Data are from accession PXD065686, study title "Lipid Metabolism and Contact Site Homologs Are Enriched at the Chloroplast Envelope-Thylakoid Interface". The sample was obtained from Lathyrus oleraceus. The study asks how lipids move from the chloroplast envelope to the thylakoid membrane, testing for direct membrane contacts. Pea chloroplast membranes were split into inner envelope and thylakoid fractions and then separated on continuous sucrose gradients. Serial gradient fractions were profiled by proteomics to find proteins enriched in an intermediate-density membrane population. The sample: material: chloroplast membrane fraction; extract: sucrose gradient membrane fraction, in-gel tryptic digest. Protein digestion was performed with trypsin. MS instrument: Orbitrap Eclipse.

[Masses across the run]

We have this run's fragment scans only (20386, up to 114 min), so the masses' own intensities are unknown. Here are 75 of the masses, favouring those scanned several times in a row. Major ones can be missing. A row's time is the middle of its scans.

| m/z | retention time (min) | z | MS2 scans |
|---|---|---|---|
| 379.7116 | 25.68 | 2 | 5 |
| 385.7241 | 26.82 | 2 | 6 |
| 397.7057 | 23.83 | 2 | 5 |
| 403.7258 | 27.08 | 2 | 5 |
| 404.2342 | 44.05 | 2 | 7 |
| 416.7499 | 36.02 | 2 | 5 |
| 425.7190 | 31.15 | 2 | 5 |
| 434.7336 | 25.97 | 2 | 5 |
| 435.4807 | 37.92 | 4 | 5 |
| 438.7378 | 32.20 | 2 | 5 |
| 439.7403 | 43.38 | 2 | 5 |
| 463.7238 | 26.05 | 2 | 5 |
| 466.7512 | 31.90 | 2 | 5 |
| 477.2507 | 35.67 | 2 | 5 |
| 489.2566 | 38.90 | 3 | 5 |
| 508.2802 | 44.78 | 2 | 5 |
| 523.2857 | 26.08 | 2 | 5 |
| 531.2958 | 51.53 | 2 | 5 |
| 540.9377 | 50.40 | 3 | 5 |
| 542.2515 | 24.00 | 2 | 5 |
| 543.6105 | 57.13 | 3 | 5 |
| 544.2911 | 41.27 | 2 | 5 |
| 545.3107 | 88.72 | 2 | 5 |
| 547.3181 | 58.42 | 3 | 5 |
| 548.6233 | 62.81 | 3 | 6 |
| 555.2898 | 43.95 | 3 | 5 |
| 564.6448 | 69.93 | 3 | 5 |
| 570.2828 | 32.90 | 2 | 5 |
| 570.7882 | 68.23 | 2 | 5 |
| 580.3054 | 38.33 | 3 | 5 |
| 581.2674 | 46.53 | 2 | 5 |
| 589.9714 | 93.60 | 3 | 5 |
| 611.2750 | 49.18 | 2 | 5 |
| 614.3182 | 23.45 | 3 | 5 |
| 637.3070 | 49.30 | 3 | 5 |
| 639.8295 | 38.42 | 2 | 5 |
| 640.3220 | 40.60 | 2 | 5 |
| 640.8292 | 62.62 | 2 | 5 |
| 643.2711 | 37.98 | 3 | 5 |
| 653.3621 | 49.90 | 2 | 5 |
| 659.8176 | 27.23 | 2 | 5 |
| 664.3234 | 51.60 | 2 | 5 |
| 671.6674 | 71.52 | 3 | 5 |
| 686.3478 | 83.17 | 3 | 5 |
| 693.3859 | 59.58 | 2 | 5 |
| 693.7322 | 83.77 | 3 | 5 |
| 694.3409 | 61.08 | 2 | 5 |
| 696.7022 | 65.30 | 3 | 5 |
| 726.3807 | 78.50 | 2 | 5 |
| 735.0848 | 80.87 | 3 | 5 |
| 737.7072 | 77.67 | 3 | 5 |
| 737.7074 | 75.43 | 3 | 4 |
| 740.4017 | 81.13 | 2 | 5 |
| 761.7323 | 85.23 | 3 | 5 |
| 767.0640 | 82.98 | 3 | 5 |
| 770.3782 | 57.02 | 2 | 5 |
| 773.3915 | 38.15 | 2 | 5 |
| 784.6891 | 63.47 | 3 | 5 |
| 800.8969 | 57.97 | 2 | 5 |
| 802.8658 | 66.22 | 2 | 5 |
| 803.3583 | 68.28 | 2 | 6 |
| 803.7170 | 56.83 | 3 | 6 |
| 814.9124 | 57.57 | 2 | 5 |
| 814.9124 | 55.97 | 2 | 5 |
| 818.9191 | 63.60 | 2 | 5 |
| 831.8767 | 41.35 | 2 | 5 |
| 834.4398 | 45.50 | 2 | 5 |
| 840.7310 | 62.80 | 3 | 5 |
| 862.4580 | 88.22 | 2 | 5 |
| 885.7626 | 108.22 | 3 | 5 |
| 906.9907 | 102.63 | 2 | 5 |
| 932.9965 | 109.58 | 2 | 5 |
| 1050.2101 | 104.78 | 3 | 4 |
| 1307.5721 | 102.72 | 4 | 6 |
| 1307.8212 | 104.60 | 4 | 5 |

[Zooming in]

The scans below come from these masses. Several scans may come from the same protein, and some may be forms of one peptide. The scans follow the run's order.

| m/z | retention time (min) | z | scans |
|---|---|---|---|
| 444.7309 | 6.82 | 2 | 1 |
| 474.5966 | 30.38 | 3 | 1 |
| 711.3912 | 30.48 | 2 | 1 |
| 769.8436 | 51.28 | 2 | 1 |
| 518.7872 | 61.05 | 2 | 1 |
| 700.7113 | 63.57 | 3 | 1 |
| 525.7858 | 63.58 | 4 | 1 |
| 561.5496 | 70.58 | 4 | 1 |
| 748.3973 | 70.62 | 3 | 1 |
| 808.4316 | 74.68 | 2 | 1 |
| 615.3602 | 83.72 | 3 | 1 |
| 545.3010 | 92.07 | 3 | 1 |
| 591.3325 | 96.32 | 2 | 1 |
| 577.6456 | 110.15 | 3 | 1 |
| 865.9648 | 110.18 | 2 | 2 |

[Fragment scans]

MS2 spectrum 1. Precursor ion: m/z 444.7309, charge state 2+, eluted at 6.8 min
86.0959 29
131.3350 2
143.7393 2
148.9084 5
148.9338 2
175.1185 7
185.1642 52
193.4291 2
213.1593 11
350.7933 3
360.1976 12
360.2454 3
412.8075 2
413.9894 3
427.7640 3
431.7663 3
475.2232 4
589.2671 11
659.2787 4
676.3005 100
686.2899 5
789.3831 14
Best match: VLSNDNAR (99%)
Source protein: a variant or close relative of RuBisCO large subunit-binding protein subunit beta, chloroplastic (P08927)
Marked peaks: 86.0959 is immonium L/I, 175.1185 is y1, 185.1642 is a2, 213.1593 is b2, 360.1976 is y3, 475.2232 is y4, 589.2671 is y5, 659.2787 is y6-NH3, 676.3005 is y6, 789.3831 is y7

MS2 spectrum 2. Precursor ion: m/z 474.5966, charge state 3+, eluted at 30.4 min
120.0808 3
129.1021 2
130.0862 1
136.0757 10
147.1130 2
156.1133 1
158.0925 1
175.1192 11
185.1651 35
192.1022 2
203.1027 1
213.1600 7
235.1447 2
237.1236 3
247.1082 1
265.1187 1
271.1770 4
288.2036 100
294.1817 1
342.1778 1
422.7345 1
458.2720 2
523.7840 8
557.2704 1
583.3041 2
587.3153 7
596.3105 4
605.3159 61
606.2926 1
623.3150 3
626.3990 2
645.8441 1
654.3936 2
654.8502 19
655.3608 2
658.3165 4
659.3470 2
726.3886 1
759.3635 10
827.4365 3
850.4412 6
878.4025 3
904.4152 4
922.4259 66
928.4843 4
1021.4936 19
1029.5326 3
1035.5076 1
Best match: IVYTTTRPSDIR (99%)
Source protein: ATP-dependent zinc metalloprotease FTSH 7 (KIW84_011674, A0A9D5BFK3)
Marked peaks: 136.0757 is immonium Y, 158.0925 is y1-NH3, 175.1192 is y1, 185.1651 is a2, 203.1027 is int. TT, 213.1600 is b2, 237.1236 is y4-NH3 2+, 247.1082 is int. YT-H2O, 265.1187 is int. YT, 271.1770 is y2-NH3, 288.2036 is y2, 422.7345 is y7 2+, 523.7840 is y9 2+, 587.3153 is y5, 596.3105 is y10-H2O 2+, 605.3159 is y10 2+, 645.8441 is y11-H2O 2+, 654.8502 is y11 2+, 726.3886 is y6-NH3, 827.4365 is y7-NH3, 928.4843 is y8-NH3, 1029.5326 is y9-NH3

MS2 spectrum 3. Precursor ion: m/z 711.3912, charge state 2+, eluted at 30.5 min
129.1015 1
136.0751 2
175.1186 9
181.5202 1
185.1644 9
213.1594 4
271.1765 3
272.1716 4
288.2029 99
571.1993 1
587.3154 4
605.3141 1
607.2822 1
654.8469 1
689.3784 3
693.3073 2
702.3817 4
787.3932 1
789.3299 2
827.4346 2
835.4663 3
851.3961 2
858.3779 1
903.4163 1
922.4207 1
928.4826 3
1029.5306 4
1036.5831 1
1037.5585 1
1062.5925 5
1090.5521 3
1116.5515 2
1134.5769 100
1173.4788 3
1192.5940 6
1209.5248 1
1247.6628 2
Same neutral mass as scan 2, at another charge and at about the same time. The peaks in common include scan 2's b2, y1, y2, y5, y10 2+ and y11 2+.
Best match: IVYTTTRPSDIR (90%)
Source protein: ATP-dependent zinc metalloprotease FTSH 7 (KIW84_011674, A0A9D5BFK3)
Marked peaks: 136.0751 is immonium Y, 175.1186 is y1, 185.1644 is a2, 213.1594 is b2, 271.1765 is y2-NH3, 288.2029 is y2, 587.3154 is y5, 605.3141 is y10 2+, 654.8469 is y11 2+, 702.3817 is prec-H2O 2+, 827.4346 is y7-NH3, 835.4663 is b7, 928.4826 is y8-NH3, 1029.5306 is y9-NH3, 1134.5769 is b10, 1192.5940 is y10-NH3, 1247.6628 is b11

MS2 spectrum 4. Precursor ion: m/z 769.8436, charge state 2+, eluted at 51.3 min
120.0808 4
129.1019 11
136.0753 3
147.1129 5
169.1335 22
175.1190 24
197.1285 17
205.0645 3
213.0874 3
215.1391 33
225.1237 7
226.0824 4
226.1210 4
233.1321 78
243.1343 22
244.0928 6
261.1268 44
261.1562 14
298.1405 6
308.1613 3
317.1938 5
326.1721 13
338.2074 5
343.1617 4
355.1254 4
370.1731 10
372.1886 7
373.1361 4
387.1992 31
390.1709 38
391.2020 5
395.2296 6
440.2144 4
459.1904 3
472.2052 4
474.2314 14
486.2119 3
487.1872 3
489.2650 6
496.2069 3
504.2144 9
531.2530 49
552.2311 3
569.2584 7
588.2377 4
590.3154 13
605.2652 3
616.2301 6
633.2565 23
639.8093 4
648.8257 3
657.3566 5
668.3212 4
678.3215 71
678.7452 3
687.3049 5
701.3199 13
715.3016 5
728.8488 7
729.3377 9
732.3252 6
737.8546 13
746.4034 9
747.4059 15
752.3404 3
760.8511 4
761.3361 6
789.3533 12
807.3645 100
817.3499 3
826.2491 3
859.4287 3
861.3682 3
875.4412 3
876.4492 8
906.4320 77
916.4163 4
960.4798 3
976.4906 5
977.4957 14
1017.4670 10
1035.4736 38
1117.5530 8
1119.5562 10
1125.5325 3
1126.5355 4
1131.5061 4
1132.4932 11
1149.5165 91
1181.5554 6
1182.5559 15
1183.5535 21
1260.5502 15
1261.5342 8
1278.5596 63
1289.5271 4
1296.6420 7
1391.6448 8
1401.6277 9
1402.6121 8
Best match: M[Oxidation]LENEVEFGSPDR (99%)
Source protein: ATP-dependent zinc metalloprotease FTSH 7 (KIW84_011674, A0A9D5BFK3)
Marked peaks: 120.0808 is immonium F, 175.1190 is y1, 197.1285 is b2-CH4SO, 213.0874 is int. PD, 226.0824 is int. EN-H2O, 233.1321 is a2, 244.0928 is int. EN, 261.1268 is b2, 326.1721 is b3-CH4SO, 343.1617 is int. NEV, 355.1254 is int. ENE-H2O, 370.1731 is y3-NH3, 373.1361 is int. ENE, 387.1992 is y3, 390.1709 is b3, 440.2144 is b4-CH4SO, 472.2052 is int. ENEV, 474.2314 is y4, 487.1872 is b4-NH3, 504.2144 is b4, 531.2530 is y5, 569.2584 is b5-CH4SO, 605.2652 is a5, 616.2301 is b5-NH3, 633.2565 is b5, 668.3212 is b6-CH4SO, 678.3215 is y6, 715.3016 is b6-NH3, 732.3252 is b6, 761.3361 is prec-NH3 2+, 789.3533 is y7-H2O, 807.3645 is y7, 861.3682 is b7, 906.4320 is y8, 1017.4670 is y9-H2O, 1035.4736 is y9, 1131.5061 is y10-H2O, 1132.4932 is y10-NH3, 1149.5165 is y10, 1260.5502 is y11-H2O, 1261.5342 is y11-NH3, 1278.5596 is y11, 1391.6448 is y12
Likely also present: ELLGM[Oxidation]TEGVTVENK, charge 2, m/z 768.39; its peaks: 147.1129 is y1, 243.1343 is b2, 261.1562 is y2, 489.2650 is y4, 590.3154 is y5, 746.4034 is y7, 976.4906 is y9

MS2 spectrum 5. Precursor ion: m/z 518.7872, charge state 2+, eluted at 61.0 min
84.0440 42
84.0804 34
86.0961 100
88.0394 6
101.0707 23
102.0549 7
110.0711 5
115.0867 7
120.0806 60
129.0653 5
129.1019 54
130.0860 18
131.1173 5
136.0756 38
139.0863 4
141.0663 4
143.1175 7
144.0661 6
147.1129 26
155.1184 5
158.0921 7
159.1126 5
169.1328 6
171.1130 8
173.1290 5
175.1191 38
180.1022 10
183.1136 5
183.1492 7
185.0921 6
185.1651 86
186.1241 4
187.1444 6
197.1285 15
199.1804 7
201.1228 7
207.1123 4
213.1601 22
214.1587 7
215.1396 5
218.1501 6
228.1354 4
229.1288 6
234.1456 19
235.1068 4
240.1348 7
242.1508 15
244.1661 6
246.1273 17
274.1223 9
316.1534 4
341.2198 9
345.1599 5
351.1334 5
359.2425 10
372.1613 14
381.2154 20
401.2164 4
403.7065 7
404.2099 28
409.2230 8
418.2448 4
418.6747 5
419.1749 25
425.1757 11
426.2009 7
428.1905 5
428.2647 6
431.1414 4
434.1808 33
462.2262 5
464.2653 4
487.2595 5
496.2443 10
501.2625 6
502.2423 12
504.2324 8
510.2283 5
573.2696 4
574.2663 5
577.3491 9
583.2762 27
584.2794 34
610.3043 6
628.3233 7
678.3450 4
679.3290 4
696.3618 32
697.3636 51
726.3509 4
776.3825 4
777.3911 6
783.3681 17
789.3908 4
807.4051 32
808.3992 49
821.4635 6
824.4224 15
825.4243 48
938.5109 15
Best match: VLQLSDFSK (99%)
Source protein: a variant or close relative of Uncharacterized protein (KIW84_033593, A0A9D4XYY3)
Marked peaks: 84.0440 is immonium Q-NH3, 84.0804 is immonium K-NH3, 86.0961 is immonium L/I, 88.0394 is immonium D, 101.0707 is immonium Q, 120.0806 is immonium F, 129.1019 is y1-H2O, 130.0860 is y1-NH3, 147.1129 is y1, 185.1651 is a2, 213.1601 is b2, 234.1456 is y2, 316.1534 is int. LSD, 341.2198 is b3, 381.2154 is y3, 403.7065 is y7-H2O 2+, 496.2443 is y4, 583.2762 is y5, 678.3450 is y6-H2O, 679.3290 is y6-NH3, 696.3618 is y6, 807.4051 is y7-NH3, 824.4224 is y7

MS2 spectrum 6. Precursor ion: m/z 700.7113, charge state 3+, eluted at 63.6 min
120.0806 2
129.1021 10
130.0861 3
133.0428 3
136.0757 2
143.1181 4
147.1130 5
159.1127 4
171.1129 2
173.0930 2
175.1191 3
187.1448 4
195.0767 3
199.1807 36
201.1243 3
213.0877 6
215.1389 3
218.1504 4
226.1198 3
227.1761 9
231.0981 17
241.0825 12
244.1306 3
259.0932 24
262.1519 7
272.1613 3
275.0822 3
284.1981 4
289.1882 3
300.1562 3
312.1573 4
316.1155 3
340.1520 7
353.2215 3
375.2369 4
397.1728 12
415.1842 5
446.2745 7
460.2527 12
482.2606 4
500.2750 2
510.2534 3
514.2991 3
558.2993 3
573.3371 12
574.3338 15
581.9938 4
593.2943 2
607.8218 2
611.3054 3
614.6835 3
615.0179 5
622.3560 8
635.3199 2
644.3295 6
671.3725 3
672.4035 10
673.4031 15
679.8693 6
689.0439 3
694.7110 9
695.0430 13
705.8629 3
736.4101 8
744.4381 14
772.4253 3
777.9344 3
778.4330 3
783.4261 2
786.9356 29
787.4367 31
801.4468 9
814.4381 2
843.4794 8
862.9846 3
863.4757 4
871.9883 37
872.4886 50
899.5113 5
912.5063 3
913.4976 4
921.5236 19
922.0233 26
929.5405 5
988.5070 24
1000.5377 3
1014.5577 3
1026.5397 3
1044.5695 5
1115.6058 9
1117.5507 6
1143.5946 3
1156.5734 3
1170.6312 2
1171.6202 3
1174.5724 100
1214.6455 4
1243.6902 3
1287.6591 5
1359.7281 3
Best match: EEVGLTLDKADKEVLGNAAK (99%)
Source protein: RuBisCO large subunit-binding protein subunit beta, chloroplastic (P08927)
Marked peaks: 129.1021 is y1-H2O, 130.0861 is y1-NH3, 147.1130 is y1, 201.1243 is y2-NH3, 218.1504 is y2, 231.0981 is a2, 241.0825 is b2-H2O, 259.0932 is b2, 272.1613 is y3-NH3, 289.1882 is y3, 340.1520 is b3-H2O, 397.1728 is b4-H2O, 415.1842 is b4, 460.2527 is y5, 510.2534 is b5-H2O, 573.3371 is y6, 611.3054 is b6-H2O, 614.6835 is y18 3+, 615.0179 is y18 3+ isotope, 622.3560 is y12 2+, 672.4035 is y7, 679.8693 is y13 2+, 694.7110 is prec-H2O 3+, 695.0430 is prec-NH3 3+, 705.8629 is b13-H2O 2+, 736.4101 is y14 2+, 777.9344 is y15-H2O 2+, 778.4330 is y15-H2O 2+ isotope, 786.9356 is y15 2+, 787.4367 is y15 2+ isotope, 801.4468 is y8, 843.4794 is y16 2+, 862.9846 is y17-H2O 2+, 863.4757 is y17-NH3 2+, 871.9883 is y17 2+, 872.4886 is y17 2+ isotope, 921.5236 is y18 2+, 922.0233 is y18 2+ isotope, 929.5405 is y9, 1044.5695 is y10, 1115.6058 is y11

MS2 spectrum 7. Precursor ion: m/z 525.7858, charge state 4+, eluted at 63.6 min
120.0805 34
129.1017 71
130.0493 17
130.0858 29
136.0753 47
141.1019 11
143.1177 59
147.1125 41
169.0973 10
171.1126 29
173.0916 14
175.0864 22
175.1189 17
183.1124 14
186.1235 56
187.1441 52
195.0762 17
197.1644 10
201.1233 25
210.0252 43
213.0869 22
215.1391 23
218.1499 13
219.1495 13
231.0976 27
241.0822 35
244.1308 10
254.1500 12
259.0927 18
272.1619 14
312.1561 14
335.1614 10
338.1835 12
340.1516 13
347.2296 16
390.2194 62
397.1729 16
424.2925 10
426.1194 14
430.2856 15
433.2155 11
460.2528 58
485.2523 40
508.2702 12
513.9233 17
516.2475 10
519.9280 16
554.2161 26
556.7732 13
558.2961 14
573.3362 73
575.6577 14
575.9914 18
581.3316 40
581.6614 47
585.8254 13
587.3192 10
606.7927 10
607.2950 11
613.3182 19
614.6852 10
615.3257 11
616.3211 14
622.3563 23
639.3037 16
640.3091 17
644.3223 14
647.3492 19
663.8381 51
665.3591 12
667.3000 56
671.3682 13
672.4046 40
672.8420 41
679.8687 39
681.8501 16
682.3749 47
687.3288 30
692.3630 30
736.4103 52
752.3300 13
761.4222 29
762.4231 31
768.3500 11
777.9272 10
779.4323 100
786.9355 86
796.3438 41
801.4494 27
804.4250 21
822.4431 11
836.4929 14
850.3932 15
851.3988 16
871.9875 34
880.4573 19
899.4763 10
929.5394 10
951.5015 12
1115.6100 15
Same neutral mass as scan 6, in a different charge state and at about the same time. Recurring here: scan 6's y9, y11, y12 2+, y13 2+, y14 2+, y15 2+, y17 2+ and y18 3+.
Best match: EEVGLTLDKADKEVLGNAAK (99%)
Source protein: RuBisCO large subunit-binding protein subunit beta, chloroplastic (P08927)
Marked peaks: 129.1017 is y1-H2O, 130.0858 is y1-NH3, 147.1125 is y1, 201.1233 is y2-NH3, 218.1499 is y2, 231.0976 is a2, 241.0822 is b2-H2O, 259.0927 is b2, 272.1619 is y3-NH3, 340.1516 is b3-H2O, 397.1729 is b4-H2O, 460.2528 is y5, 573.3362 is y6, 581.6614 is y17 3+, 614.6852 is y18 3+, 622.3563 is y12 2+, 672.4046 is y7, 679.8687 is y13 2+, 736.4103 is y14 2+, 777.9272 is y15-H2O 2+, 786.9355 is y15 2+, 801.4494 is y8, 871.9875 is y17 2+, 929.5394 is y9, 1115.6100 is y11

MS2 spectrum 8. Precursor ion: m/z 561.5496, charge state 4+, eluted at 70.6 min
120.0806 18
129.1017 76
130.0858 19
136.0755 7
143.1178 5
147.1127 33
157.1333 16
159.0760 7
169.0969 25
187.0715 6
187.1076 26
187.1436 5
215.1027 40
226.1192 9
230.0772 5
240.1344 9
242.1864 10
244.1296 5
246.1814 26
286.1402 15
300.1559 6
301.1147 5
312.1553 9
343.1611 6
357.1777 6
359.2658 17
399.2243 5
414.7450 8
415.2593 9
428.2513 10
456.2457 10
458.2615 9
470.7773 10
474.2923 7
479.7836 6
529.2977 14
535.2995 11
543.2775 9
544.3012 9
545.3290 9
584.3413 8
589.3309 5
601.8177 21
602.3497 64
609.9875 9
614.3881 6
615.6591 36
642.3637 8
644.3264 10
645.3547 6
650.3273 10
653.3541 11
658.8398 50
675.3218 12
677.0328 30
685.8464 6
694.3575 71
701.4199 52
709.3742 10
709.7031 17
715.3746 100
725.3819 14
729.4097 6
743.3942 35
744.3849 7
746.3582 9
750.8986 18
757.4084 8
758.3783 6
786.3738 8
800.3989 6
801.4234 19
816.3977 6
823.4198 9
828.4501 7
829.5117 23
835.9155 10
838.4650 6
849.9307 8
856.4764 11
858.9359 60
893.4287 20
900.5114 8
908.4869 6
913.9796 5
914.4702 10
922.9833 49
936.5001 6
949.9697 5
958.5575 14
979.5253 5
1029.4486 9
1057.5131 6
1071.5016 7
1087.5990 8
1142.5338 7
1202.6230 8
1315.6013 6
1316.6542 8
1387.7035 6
Best match: VDAIKDTLANDEEKVGADIVK (99%)
Source protein: RuBisCO large subunit-binding protein subunit beta, chloroplastic (P08927)
Marked peaks: 129.1017 is y1-H2O, 130.0858 is y1-NH3, 147.1127 is y1, 159.0760 is int. DA-CO, 187.0715 is int. DA, 187.1076 is a2, 215.1027 is b2, 230.0772 is int. ND, 242.1864 is int. IK, 244.1296 is int. KD, 246.1814 is y2, 286.1402 is b3, 300.1559 is int. DAI, 301.1147 is int. AND, 343.1611 is int. VGAD, 357.1777 is int. GADI, 359.2658 is y3, 399.2243 is b4, 415.2593 is y8 2+, 428.2513 is int. DAIK, 458.2615 is int. IKDT, 470.7773 is y9-H2O 2+, 474.2923 is y4, 479.7836 is y9 2+, 535.2995 is y10-H2O 2+, 544.3012 is y10 2+, 545.3290 is y5, 584.3413 is y6-H2O, 601.8177 is y11 2+, 602.3497 is y6, 615.6591 is y17 3+, 650.3273 is y12-NH3 2+, 653.3541 is y18 3+, 658.8398 is y12 2+, 677.0328 is y19 3+, 685.8464 is y13-NH3 2+, 694.3575 is y13 2+, 701.4199 is y7, 715.3746 is y20 3+, 725.3819 is b7-H2O, 743.3942 is b7, 750.8986 is y14 2+, 801.4234 is y15 2+, 829.5117 is y8, 838.4650 is b8-H2O, 849.9307 is b16 2+, 856.4764 is b8, 858.9359 is y16 2+, 913.9796 is y17-H2O 2+, 914.4702 is y17-NH3 2+, 922.9833 is y17 2+, 958.5575 is y9, 979.5253 is y18 2+, 1087.5990 is y10, 1202.6230 is y11, 1387.7035 is y13

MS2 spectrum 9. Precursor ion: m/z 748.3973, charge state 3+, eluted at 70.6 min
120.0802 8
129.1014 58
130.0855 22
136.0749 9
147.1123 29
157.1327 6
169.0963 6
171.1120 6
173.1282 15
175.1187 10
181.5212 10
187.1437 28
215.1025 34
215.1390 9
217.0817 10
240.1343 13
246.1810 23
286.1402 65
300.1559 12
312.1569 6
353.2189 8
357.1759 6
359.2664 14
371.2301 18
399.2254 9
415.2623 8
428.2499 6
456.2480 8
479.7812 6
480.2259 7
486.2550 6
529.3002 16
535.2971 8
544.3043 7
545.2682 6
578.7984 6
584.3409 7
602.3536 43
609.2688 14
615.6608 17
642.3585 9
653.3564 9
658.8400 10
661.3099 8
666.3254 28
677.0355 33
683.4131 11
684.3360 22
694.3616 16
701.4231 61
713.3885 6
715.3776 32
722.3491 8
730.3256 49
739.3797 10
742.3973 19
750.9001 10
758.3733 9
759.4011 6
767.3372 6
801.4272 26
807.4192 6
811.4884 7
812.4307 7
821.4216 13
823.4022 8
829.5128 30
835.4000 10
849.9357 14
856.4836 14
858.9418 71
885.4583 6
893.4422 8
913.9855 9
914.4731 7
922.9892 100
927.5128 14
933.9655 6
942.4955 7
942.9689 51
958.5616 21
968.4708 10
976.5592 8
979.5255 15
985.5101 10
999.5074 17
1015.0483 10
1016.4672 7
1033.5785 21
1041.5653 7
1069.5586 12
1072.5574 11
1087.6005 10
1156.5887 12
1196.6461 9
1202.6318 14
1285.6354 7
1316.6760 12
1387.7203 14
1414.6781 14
The same neutral mass as scan 8, in a different charge state and at about the same time. The peaks in common include scan 8's y14 2+, y15 2+, y16 2+, y17 2+, y18 2+, y18 3+, y19 3+ and y20 3+.
Best match: VDAIKDTLANDEEKVGADIVK (99%)
Source protein: RuBisCO large subunit-binding protein subunit beta, chloroplastic (P08927)
Marked peaks: 129.1014 is y1-H2O, 130.0855 is y1-NH3, 147.1123 is y1, 187.1437 is int. TL-CO, 215.1025 is b2, 215.1390 is int. TL, 217.0817 is int. DT, 246.1810 is y2, 286.1402 is b3, 300.1559 is int. DAI, 357.1759 is int. GADI, 359.2664 is y3, 371.2301 is a4, 399.2254 is b4, 415.2623 is y8 2+, 428.2499 is int. DAIK, 479.7812 is y9 2+, 486.2550 is int. EEKV, 535.2971 is y10-H2O 2+, 544.3043 is y10 2+, 578.7984 is b11 2+, 584.3409 is y6-H2O, 602.3536 is y6, 642.3585 is b6, 653.3564 is y18 3+, 658.8400 is y12 2+, 677.0355 is y19 3+, 683.4131 is y7-H2O, 694.3616 is y13 2+, 701.4231 is y7, 715.3776 is y20 3+, 742.3973 is prec-H2O 3+, 750.9001 is y14 2+, 801.4272 is y15 2+, 812.4307 is b15-H2O 2+, 821.4216 is b15 2+, 829.5128 is y8, 849.9357 is b16 2+, 856.4836 is b8, 858.9418 is y16 2+, 885.4583 is b17 2+, 913.9855 is y17-H2O 2+, 914.4731 is y17-NH3 2+, 922.9892 is y17 2+, 927.5128 is b9, 933.9655 is b18-H2O 2+, 942.9689 is b18 2+, 958.5616 is y9, 979.5255 is y18 2+, 999.5074 is b19 2+, 1015.0483 is y19 2+, 1041.5653 is b10, 1072.5574 is y20 2+, 1087.6005 is y10, 1156.5887 is b11, 1202.6318 is y11, 1285.6354 is b12, 1316.6760 is y12, 1387.7203 is y13, 1414.6781 is b13

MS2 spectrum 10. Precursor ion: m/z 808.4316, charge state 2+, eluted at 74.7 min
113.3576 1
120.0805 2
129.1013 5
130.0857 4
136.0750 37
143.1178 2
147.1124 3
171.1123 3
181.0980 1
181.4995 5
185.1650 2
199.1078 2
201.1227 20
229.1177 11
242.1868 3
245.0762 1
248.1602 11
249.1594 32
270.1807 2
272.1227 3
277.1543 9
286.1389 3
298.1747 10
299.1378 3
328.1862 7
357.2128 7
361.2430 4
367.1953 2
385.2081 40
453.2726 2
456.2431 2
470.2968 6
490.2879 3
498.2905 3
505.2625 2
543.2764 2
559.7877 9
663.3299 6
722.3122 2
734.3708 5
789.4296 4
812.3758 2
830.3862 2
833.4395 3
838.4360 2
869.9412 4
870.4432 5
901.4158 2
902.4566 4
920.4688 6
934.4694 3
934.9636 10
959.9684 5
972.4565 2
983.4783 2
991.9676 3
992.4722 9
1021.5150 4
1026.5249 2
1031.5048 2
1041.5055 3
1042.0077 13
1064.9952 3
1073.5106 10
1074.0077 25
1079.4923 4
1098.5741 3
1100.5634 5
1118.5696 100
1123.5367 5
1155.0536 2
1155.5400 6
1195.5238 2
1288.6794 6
Best match: DIVGIPTSVASASEAAK (99%)
Source protein: ribose-5-phosphate isomerase (KIW84_014499, A0A9D5GZM5)
Marked peaks: 129.1013 is y1-H2O, 130.0857 is y1-NH3, 143.1178 is int. GI-CO, 147.1124 is y1, 171.1123 is int. GI, 181.0980 is int. PT-H2O, 199.1078 is int. PT, 201.1227 is a2, 229.1177 is b2, 270.1807 is int. IVG, 272.1227 is int. EAA, 286.1389 is int. PTS, 328.1862 is b3, 357.2128 is a4, 367.1953 is b4-H2O, 385.2081 is b4, 456.2431 is int. PTSVA, 470.2968 is a5, 498.2905 is b5, 505.2625 is y5, 543.2764 is int. PTSVAS, 559.7877 is y12 2+, 663.3299 is y7, 734.3708 is y8, 833.4395 is y9, 902.4566 is y10-H2O, 920.4688 is y10, 1021.5150 is y11, 1100.5634 is y12-H2O, 1118.5696 is y12, 1288.6794 is y14

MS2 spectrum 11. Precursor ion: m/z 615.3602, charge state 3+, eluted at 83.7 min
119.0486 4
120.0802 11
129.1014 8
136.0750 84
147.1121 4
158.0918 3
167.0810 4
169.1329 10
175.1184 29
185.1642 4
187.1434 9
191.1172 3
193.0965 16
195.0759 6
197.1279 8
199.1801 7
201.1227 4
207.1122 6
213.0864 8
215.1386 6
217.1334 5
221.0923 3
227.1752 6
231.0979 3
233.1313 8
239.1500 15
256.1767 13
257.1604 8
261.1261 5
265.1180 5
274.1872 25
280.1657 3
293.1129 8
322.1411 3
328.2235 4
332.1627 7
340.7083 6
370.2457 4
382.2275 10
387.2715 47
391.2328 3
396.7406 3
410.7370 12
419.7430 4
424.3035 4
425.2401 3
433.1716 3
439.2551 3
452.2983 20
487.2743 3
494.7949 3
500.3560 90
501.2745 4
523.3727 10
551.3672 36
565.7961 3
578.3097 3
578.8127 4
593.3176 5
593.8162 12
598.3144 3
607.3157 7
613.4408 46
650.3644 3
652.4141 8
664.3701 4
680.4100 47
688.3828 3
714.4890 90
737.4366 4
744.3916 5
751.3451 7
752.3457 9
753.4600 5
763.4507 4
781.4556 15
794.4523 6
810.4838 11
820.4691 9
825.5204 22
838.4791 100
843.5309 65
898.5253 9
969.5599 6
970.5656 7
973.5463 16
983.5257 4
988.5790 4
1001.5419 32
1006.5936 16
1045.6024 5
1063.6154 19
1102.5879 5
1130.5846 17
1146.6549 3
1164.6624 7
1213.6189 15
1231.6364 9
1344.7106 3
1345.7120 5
Best match: VRPVVETGYETLLLVR (99%)
Source protein: Uncharacterized protein (KIW84_033593, A0A9D4XYY3)
Marked peaks: 120.0802 is b2-NH3 2+, 136.0750 is immonium Y, 158.0918 is y1-NH3, 169.1329 is int. PV-CO, 175.1184 is y1, 187.1434 is int. TL-CO, 193.0965 is int. GY-CO, 197.1279 is int. PV, 199.1801 is int. LL-CO, 213.0864 is int. ET-H2O, 215.1386 is int. TL, 221.0923 is int. GY, 227.1752 is int. LL, 231.0979 is int. ET, 239.1500 is b2-NH3, 256.1767 is b2, 257.1604 is y2-NH3, 265.1180 is int. YE-CO, 274.1872 is y2, 293.1129 is int. YE, 322.1411 is int. TGY, 328.2235 is int. TLL, 340.7083 is b6 2+, 370.2457 is y3-NH3, 382.2275 is b7-H2O 2+, 387.2715 is y3, 391.2328 is b7 2+, 410.7370 is b8-H2O 2+, 419.7430 is b8 2+, 424.3035 is a4, 425.2401 is int. PVVE, 452.2983 is b4, 494.7949 is y8-H2O 2+, 500.3560 is y4, 501.2745 is b9 2+, 523.3727 is a5, 551.3672 is b5, 565.7961 is b10 2+, 607.3157 is b11-H2O 2+, 613.4408 is y5, 652.4141 is a6, 680.4100 is b6, 688.3828 is y12-NH3 2+, 714.4890 is y6, 753.4600 is a7, 763.4507 is b7-H2O, 781.4556 is b7, 810.4838 is a8, 820.4691 is b8-H2O, 825.5204 is y7-H2O, 838.4791 is b8, 843.5309 is y7, 973.5463 is a9, 983.5257 is b9-H2O, 988.5790 is y8-H2O, 1001.5419 is b9, 1006.5936 is y8, 1045.6024 is y9-H2O, 1063.6154 is y9, 1102.5879 is a10, 1130.5846 is b10, 1146.6549 is y10-H2O, 1164.6624 is y10, 1213.6189 is b11-H2O, 1231.6364 is b11, 1344.7106 is b12, 1345.7120 is b12 isotope

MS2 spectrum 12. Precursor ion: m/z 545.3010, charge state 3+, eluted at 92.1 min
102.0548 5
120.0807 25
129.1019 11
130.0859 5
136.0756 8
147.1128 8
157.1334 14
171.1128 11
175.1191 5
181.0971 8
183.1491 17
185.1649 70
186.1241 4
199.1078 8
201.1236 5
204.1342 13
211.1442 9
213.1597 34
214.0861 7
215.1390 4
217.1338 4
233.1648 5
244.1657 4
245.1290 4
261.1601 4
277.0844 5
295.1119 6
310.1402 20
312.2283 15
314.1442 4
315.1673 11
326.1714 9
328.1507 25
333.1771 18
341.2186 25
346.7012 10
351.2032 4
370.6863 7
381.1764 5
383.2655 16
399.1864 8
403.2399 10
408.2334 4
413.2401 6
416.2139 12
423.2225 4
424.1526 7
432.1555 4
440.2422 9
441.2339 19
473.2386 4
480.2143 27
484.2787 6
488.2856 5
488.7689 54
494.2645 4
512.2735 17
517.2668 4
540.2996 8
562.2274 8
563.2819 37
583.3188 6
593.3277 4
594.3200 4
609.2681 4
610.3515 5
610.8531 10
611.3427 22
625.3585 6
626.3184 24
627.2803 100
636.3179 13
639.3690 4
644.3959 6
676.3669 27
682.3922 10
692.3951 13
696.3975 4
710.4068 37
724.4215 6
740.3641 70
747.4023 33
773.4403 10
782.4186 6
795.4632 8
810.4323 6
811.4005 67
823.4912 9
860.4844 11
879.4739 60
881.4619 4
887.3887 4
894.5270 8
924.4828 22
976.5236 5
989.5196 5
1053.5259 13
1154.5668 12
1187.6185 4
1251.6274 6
Best match: LVVAPTELAIFM[Oxidation]EGK (99%)
Source protein: ATP-dependent zinc metalloprotease FTSH 7 (KIW84_011674, A0A9D5BFK3)
Marked peaks: 102.0548 is immonium E, 120.0807 is immonium F, 129.1019 is y1-H2O, 130.0859 is y1-NH3, 147.1128 is y1, 171.1128 is int. VA, 181.0971 is int. PT-H2O, 185.1649 is a2, 186.1241 is y2-H2O, 199.1078 is int. PT, 204.1342 is y2, 213.1597 is b2, 233.1648 is int. IF-CO, 261.1601 is int. IF, 277.0844 is int. M[Oxidation]E, 295.1119 is int. FM[Oxidation], 310.1402 is int. PTE-H2O, 312.2283 is b3, 314.1442 is y5 2+, 315.1673 is y3-H2O, 328.1507 is int. PTE, 333.1771 is y3, 370.6863 is y6 2+, 383.2655 is b4, 399.1864 is int. APTE, 416.2139 is y4-CH4SO, 424.1526 is int. FM[Oxidation]E, 441.2339 is int. PTEL, 480.2143 is y4, 512.2735 is int. PTELA, 563.2819 is y5-CH4SO, 594.3200 is y11-CH4SO 2+, 609.2681 is y5-H2O, 625.3585 is int. PTELAI, 626.3184 is y11 2+, 627.2803 is y5, 676.3669 is y6-CH4SO, 692.3951 is b7-H2O, 710.4068 is b7, 740.3641 is y6, 747.4023 is y7-CH4SO, 811.4005 is y7, 823.4912 is b8, 860.4844 is y8-CH4SO, 894.5270 is b9, 924.4828 is y8, 1053.5259 is y9, 1154.5668 is y10, 1251.6274 is y11

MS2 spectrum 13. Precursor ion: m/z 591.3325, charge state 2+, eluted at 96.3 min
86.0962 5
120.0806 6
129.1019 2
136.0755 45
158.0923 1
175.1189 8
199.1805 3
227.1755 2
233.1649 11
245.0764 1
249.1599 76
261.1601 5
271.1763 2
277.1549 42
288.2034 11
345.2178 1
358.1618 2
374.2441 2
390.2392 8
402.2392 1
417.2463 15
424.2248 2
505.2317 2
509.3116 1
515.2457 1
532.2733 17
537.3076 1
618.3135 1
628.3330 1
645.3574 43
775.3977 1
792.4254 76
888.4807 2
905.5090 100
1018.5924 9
Best match: YLLFIDELR (99%)
Source protein: ATP-dependent zinc metalloprotease FTSH 7 (KIW84_011674, A0A9D5BFK3)
Marked peaks: 86.0962 is immonium L/I, 120.0806 is immonium F, 136.0755 is immonium Y, 158.0923 is y1-NH3, 175.1189 is y1, 199.1805 is int. LL-CO, 227.1755 is int. LL, 233.1649 is int. LF-CO, 245.0764 is int. DE, 249.1599 is a2, 261.1601 is int. LF, 271.1763 is y2-NH3, 277.1549 is b2, 288.2034 is y2, 358.1618 is int. IDE, 374.2441 is int. LLF, 390.2392 is b3, 417.2463 is y3, 505.2317 is int. FIDE, 509.3116 is a4, 515.2457 is y4-NH3, 532.2733 is y4, 537.3076 is b4, 628.3330 is y5-NH3, 645.3574 is y5, 775.3977 is y6-NH3, 792.4254 is y6, 888.4807 is y7-NH3, 905.5090 is y7, 1018.5924 is y8

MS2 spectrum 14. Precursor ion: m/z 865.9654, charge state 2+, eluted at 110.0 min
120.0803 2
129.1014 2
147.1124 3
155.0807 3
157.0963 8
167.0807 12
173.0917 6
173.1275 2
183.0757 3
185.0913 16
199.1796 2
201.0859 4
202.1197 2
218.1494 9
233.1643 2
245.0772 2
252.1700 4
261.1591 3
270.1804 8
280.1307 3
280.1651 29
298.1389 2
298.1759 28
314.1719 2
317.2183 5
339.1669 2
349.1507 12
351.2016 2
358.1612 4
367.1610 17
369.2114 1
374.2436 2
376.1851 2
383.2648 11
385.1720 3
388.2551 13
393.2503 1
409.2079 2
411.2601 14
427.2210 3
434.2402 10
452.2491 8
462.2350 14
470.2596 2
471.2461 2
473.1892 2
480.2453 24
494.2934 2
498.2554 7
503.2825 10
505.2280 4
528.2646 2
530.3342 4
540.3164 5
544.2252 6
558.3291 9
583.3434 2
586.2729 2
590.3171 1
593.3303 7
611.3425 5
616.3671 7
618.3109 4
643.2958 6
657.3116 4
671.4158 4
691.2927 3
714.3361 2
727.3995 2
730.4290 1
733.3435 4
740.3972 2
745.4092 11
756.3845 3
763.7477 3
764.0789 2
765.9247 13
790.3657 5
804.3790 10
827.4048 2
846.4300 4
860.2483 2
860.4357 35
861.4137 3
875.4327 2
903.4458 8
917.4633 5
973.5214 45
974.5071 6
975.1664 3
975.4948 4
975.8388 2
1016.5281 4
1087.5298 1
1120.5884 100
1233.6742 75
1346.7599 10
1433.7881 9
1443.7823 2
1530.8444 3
Best match: EAPSIIFIDEIDAVAK (99%)
Source protein: ATP-dependent zinc metalloprotease FTSH 7 (KIW84_011674, A0A9D5BFK3)
Marked peaks: 120.0803 is immonium F, 129.1014 is y1-H2O, 147.1124 is y1, 157.0963 is int. PS-CO, 167.0807 is int. PS-H2O, 173.0917 is a2, 183.0757 is b2-H2O, 185.0913 is int. PS, 201.0859 is b2, 218.1494 is y2, 233.1643 is int. IF-CO, 245.0772 is int. DE, 261.1591 is int. IF, 280.1307 is b3-H2O, 280.1651 is int. PSI-H2O, 298.1389 is b3, 298.1759 is int. PSI, 317.2183 is y3, 358.1612 is int. IDE, 367.1610 is b4-H2O, 369.2114 is int. APSI, 374.2436 is int. IIF, 376.1851 is int. FID, 385.1720 is b4, 388.2551 is y4, 411.2601 is int. PSII, 470.2596 is a5, 471.2461 is int. IDEI, 473.1892 is int. DEID, 480.2453 is b5-H2O, 498.2554 is b5, 503.2825 is y5, 505.2280 is int. FIDE, 558.3291 is int. PSIIF, 583.3434 is a6, 593.3303 is b6-H2O, 611.3425 is b6, 616.3671 is y6, 671.4158 is int. PSIIFI, 727.3995 is y7-H2O, 740.3972 is b7-H2O, 745.4092 is y7, 765.9247 is y14 2+, 860.4357 is y8, 973.5214 is y9, 1120.5884 is y10, 1233.6742 is y11, 1346.7599 is y12, 1433.7881 is y13, 1530.8444 is y14

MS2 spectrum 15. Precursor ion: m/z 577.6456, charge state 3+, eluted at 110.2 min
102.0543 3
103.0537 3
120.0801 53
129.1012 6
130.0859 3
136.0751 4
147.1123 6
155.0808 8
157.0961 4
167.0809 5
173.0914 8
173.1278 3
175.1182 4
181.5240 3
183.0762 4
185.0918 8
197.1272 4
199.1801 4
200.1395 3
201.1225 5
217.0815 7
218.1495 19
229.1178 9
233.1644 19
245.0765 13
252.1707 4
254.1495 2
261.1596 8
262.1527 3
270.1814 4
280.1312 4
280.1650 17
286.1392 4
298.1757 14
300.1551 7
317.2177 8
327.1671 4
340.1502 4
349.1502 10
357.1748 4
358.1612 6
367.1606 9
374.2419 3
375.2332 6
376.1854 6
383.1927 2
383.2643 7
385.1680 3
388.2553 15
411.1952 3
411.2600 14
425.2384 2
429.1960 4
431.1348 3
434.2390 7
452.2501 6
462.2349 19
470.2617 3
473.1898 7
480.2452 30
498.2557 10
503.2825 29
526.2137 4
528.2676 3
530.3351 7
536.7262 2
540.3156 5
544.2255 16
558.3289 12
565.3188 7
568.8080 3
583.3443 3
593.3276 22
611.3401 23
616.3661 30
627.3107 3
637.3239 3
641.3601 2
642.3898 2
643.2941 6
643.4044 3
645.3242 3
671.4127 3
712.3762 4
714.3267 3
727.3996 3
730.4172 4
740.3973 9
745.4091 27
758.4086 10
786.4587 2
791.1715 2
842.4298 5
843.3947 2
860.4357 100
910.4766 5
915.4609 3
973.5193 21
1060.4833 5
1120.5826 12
Same neutral mass as scan 14, at another charge and at about the same time. Shared peaks include that scan's y3, y4, y5, y6, y7, y8, y9 and y10.
Best match: EAPSIIFIDEIDAVAK (99%)
Source protein: ATP-dependent zinc metalloprotease FTSH 7 (KIW84_011674, A0A9D5BFK3)
Marked peaks: 102.0543 is a1, 120.0801 is immonium F, 129.1012 is y1-H2O, 130.0859 is y1-NH3, 147.1123 is y1, 157.0961 is int. PS-CO, 167.0809 is int. PS-H2O, 173.0914 is a2, 183.0762 is b2-H2O, 185.0918 is int. PS, 200.1395 is y2-H2O, 201.1225 is y2-NH3, 217.0815 is int. DE-CO, 218.1495 is y2, 229.1178 is int. ID, 233.1644 is int. IF-CO, 245.0765 is int. DE, 261.1596 is int. IF, 280.1312 is b3-H2O, 280.1650 is int. PSI-H2O, 286.1392 is int. DAV, 298.1757 is int. PSI, 300.1551 is int. IDA, 317.2177 is y3, 340.1502 is int. IDE-H2O, 357.1748 is a4, 358.1612 is int. IDE, 367.1606 is b4-H2O, 374.2419 is int. IIF, 376.1854 is int. FID, 385.1680 is b4, 388.2553 is y4, 411.2600 is int. PSII, 429.1960 is int. EIDA, 470.2617 is a5, 473.1898 is int. DEID, 480.2452 is b5-H2O, 498.2557 is b5, 503.2825 is y5, 558.3289 is int. PSIIF, 583.3443 is a6, 593.3276 is b6-H2O, 611.3401 is b6, 616.3661 is y6, 671.4127 is int. PSIIFI, 727.3996 is y7-H2O, 730.4172 is a7, 740.3973 is b7-H2O, 745.4091 is y7, 758.4086 is b7, 842.4298 is y8-H2O, 860.4357 is y8, 973.5193 is y9, 1120.5826 is y10

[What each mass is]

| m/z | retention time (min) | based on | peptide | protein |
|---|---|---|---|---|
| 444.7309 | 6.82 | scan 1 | VLSNDNAR | a variant or close relative of RuBisCO large subunit-binding protein subunit beta, chloroplastic (P08927) |
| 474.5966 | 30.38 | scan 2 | IVYTTTRPSDIR | ATP-dependent zinc metalloprotease FTSH 7 (A0A9D5BFK3) |
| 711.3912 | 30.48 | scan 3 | IVYTTTRPSDIR | ATP-dependent zinc metalloprotease FTSH 7 (A0A9D5BFK3) |
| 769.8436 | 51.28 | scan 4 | M[Oxidation]LENEVEFGSPDR | ATP-dependent zinc metalloprotease FTSH 7 (A0A9D5BFK3) |
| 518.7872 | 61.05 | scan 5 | VLQLSDFSK | a variant or close relative of Uncharacterized protein (A0A9D4XYY3) |
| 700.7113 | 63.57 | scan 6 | EEVGLTLDKADKEVLGNAAK | RuBisCO large subunit-binding protein subunit beta, chloroplastic (P08927) |
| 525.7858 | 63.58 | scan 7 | EEVGLTLDKADKEVLGNAAK | RuBisCO large subunit-binding protein subunit beta, chloroplastic (P08927) |
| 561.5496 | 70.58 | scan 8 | VDAIKDTLANDEEKVGADIVK | RuBisCO large subunit-binding protein subunit beta, chloroplastic (P08927) |
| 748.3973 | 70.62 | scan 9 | VDAIKDTLANDEEKVGADIVK | RuBisCO large subunit-binding protein subunit beta, chloroplastic (P08927) |
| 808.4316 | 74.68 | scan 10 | DIVGIPTSVASASEAAK | ribose-5-phosphate isomerase (A0A9D5GZM5) |
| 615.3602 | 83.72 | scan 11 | VRPVVETGYETLLLVR | Uncharacterized protein (A0A9D4XYY3) |
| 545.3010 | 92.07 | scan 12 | LVVAPTELAIFM[Oxidation]EGK | ATP-dependent zinc metalloprotease FTSH 7 (A0A9D5BFK3) |
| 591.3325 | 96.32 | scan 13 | YLLFIDELR | ATP-dependent zinc metalloprotease FTSH 7 (A0A9D5BFK3) |
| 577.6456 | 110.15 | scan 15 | EAPSIIFIDEIDAVAK | ATP-dependent zinc metalloprotease FTSH 7 (A0A9D5BFK3) |
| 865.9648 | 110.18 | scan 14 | EAPSIIFIDEIDAVAK | ATP-dependent zinc metalloprotease FTSH 7 (A0A9D5BFK3) |

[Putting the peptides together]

- Scans 1, 6, 7, 8 and 9: 3 peptides of RuBisCO large subunit-binding protein subunit beta, chloroplastic (P08927) or of its close relatives.
- Scans 2, 3, 4, 12, 13, 14 and 15: 5 peptides of ATP-dependent zinc metalloprotease FTSH 7 (KIW84_011674, A0A9D5BFK3). These scans cover residues 245-256, 262-274, 415-430, 636-644 and 776-790 of its 801 residues.
- Scans 5 and 11: 2 peptides of Uncharacterized protein (KIW84_033593, A0A9D4XYY3) or of its close relatives.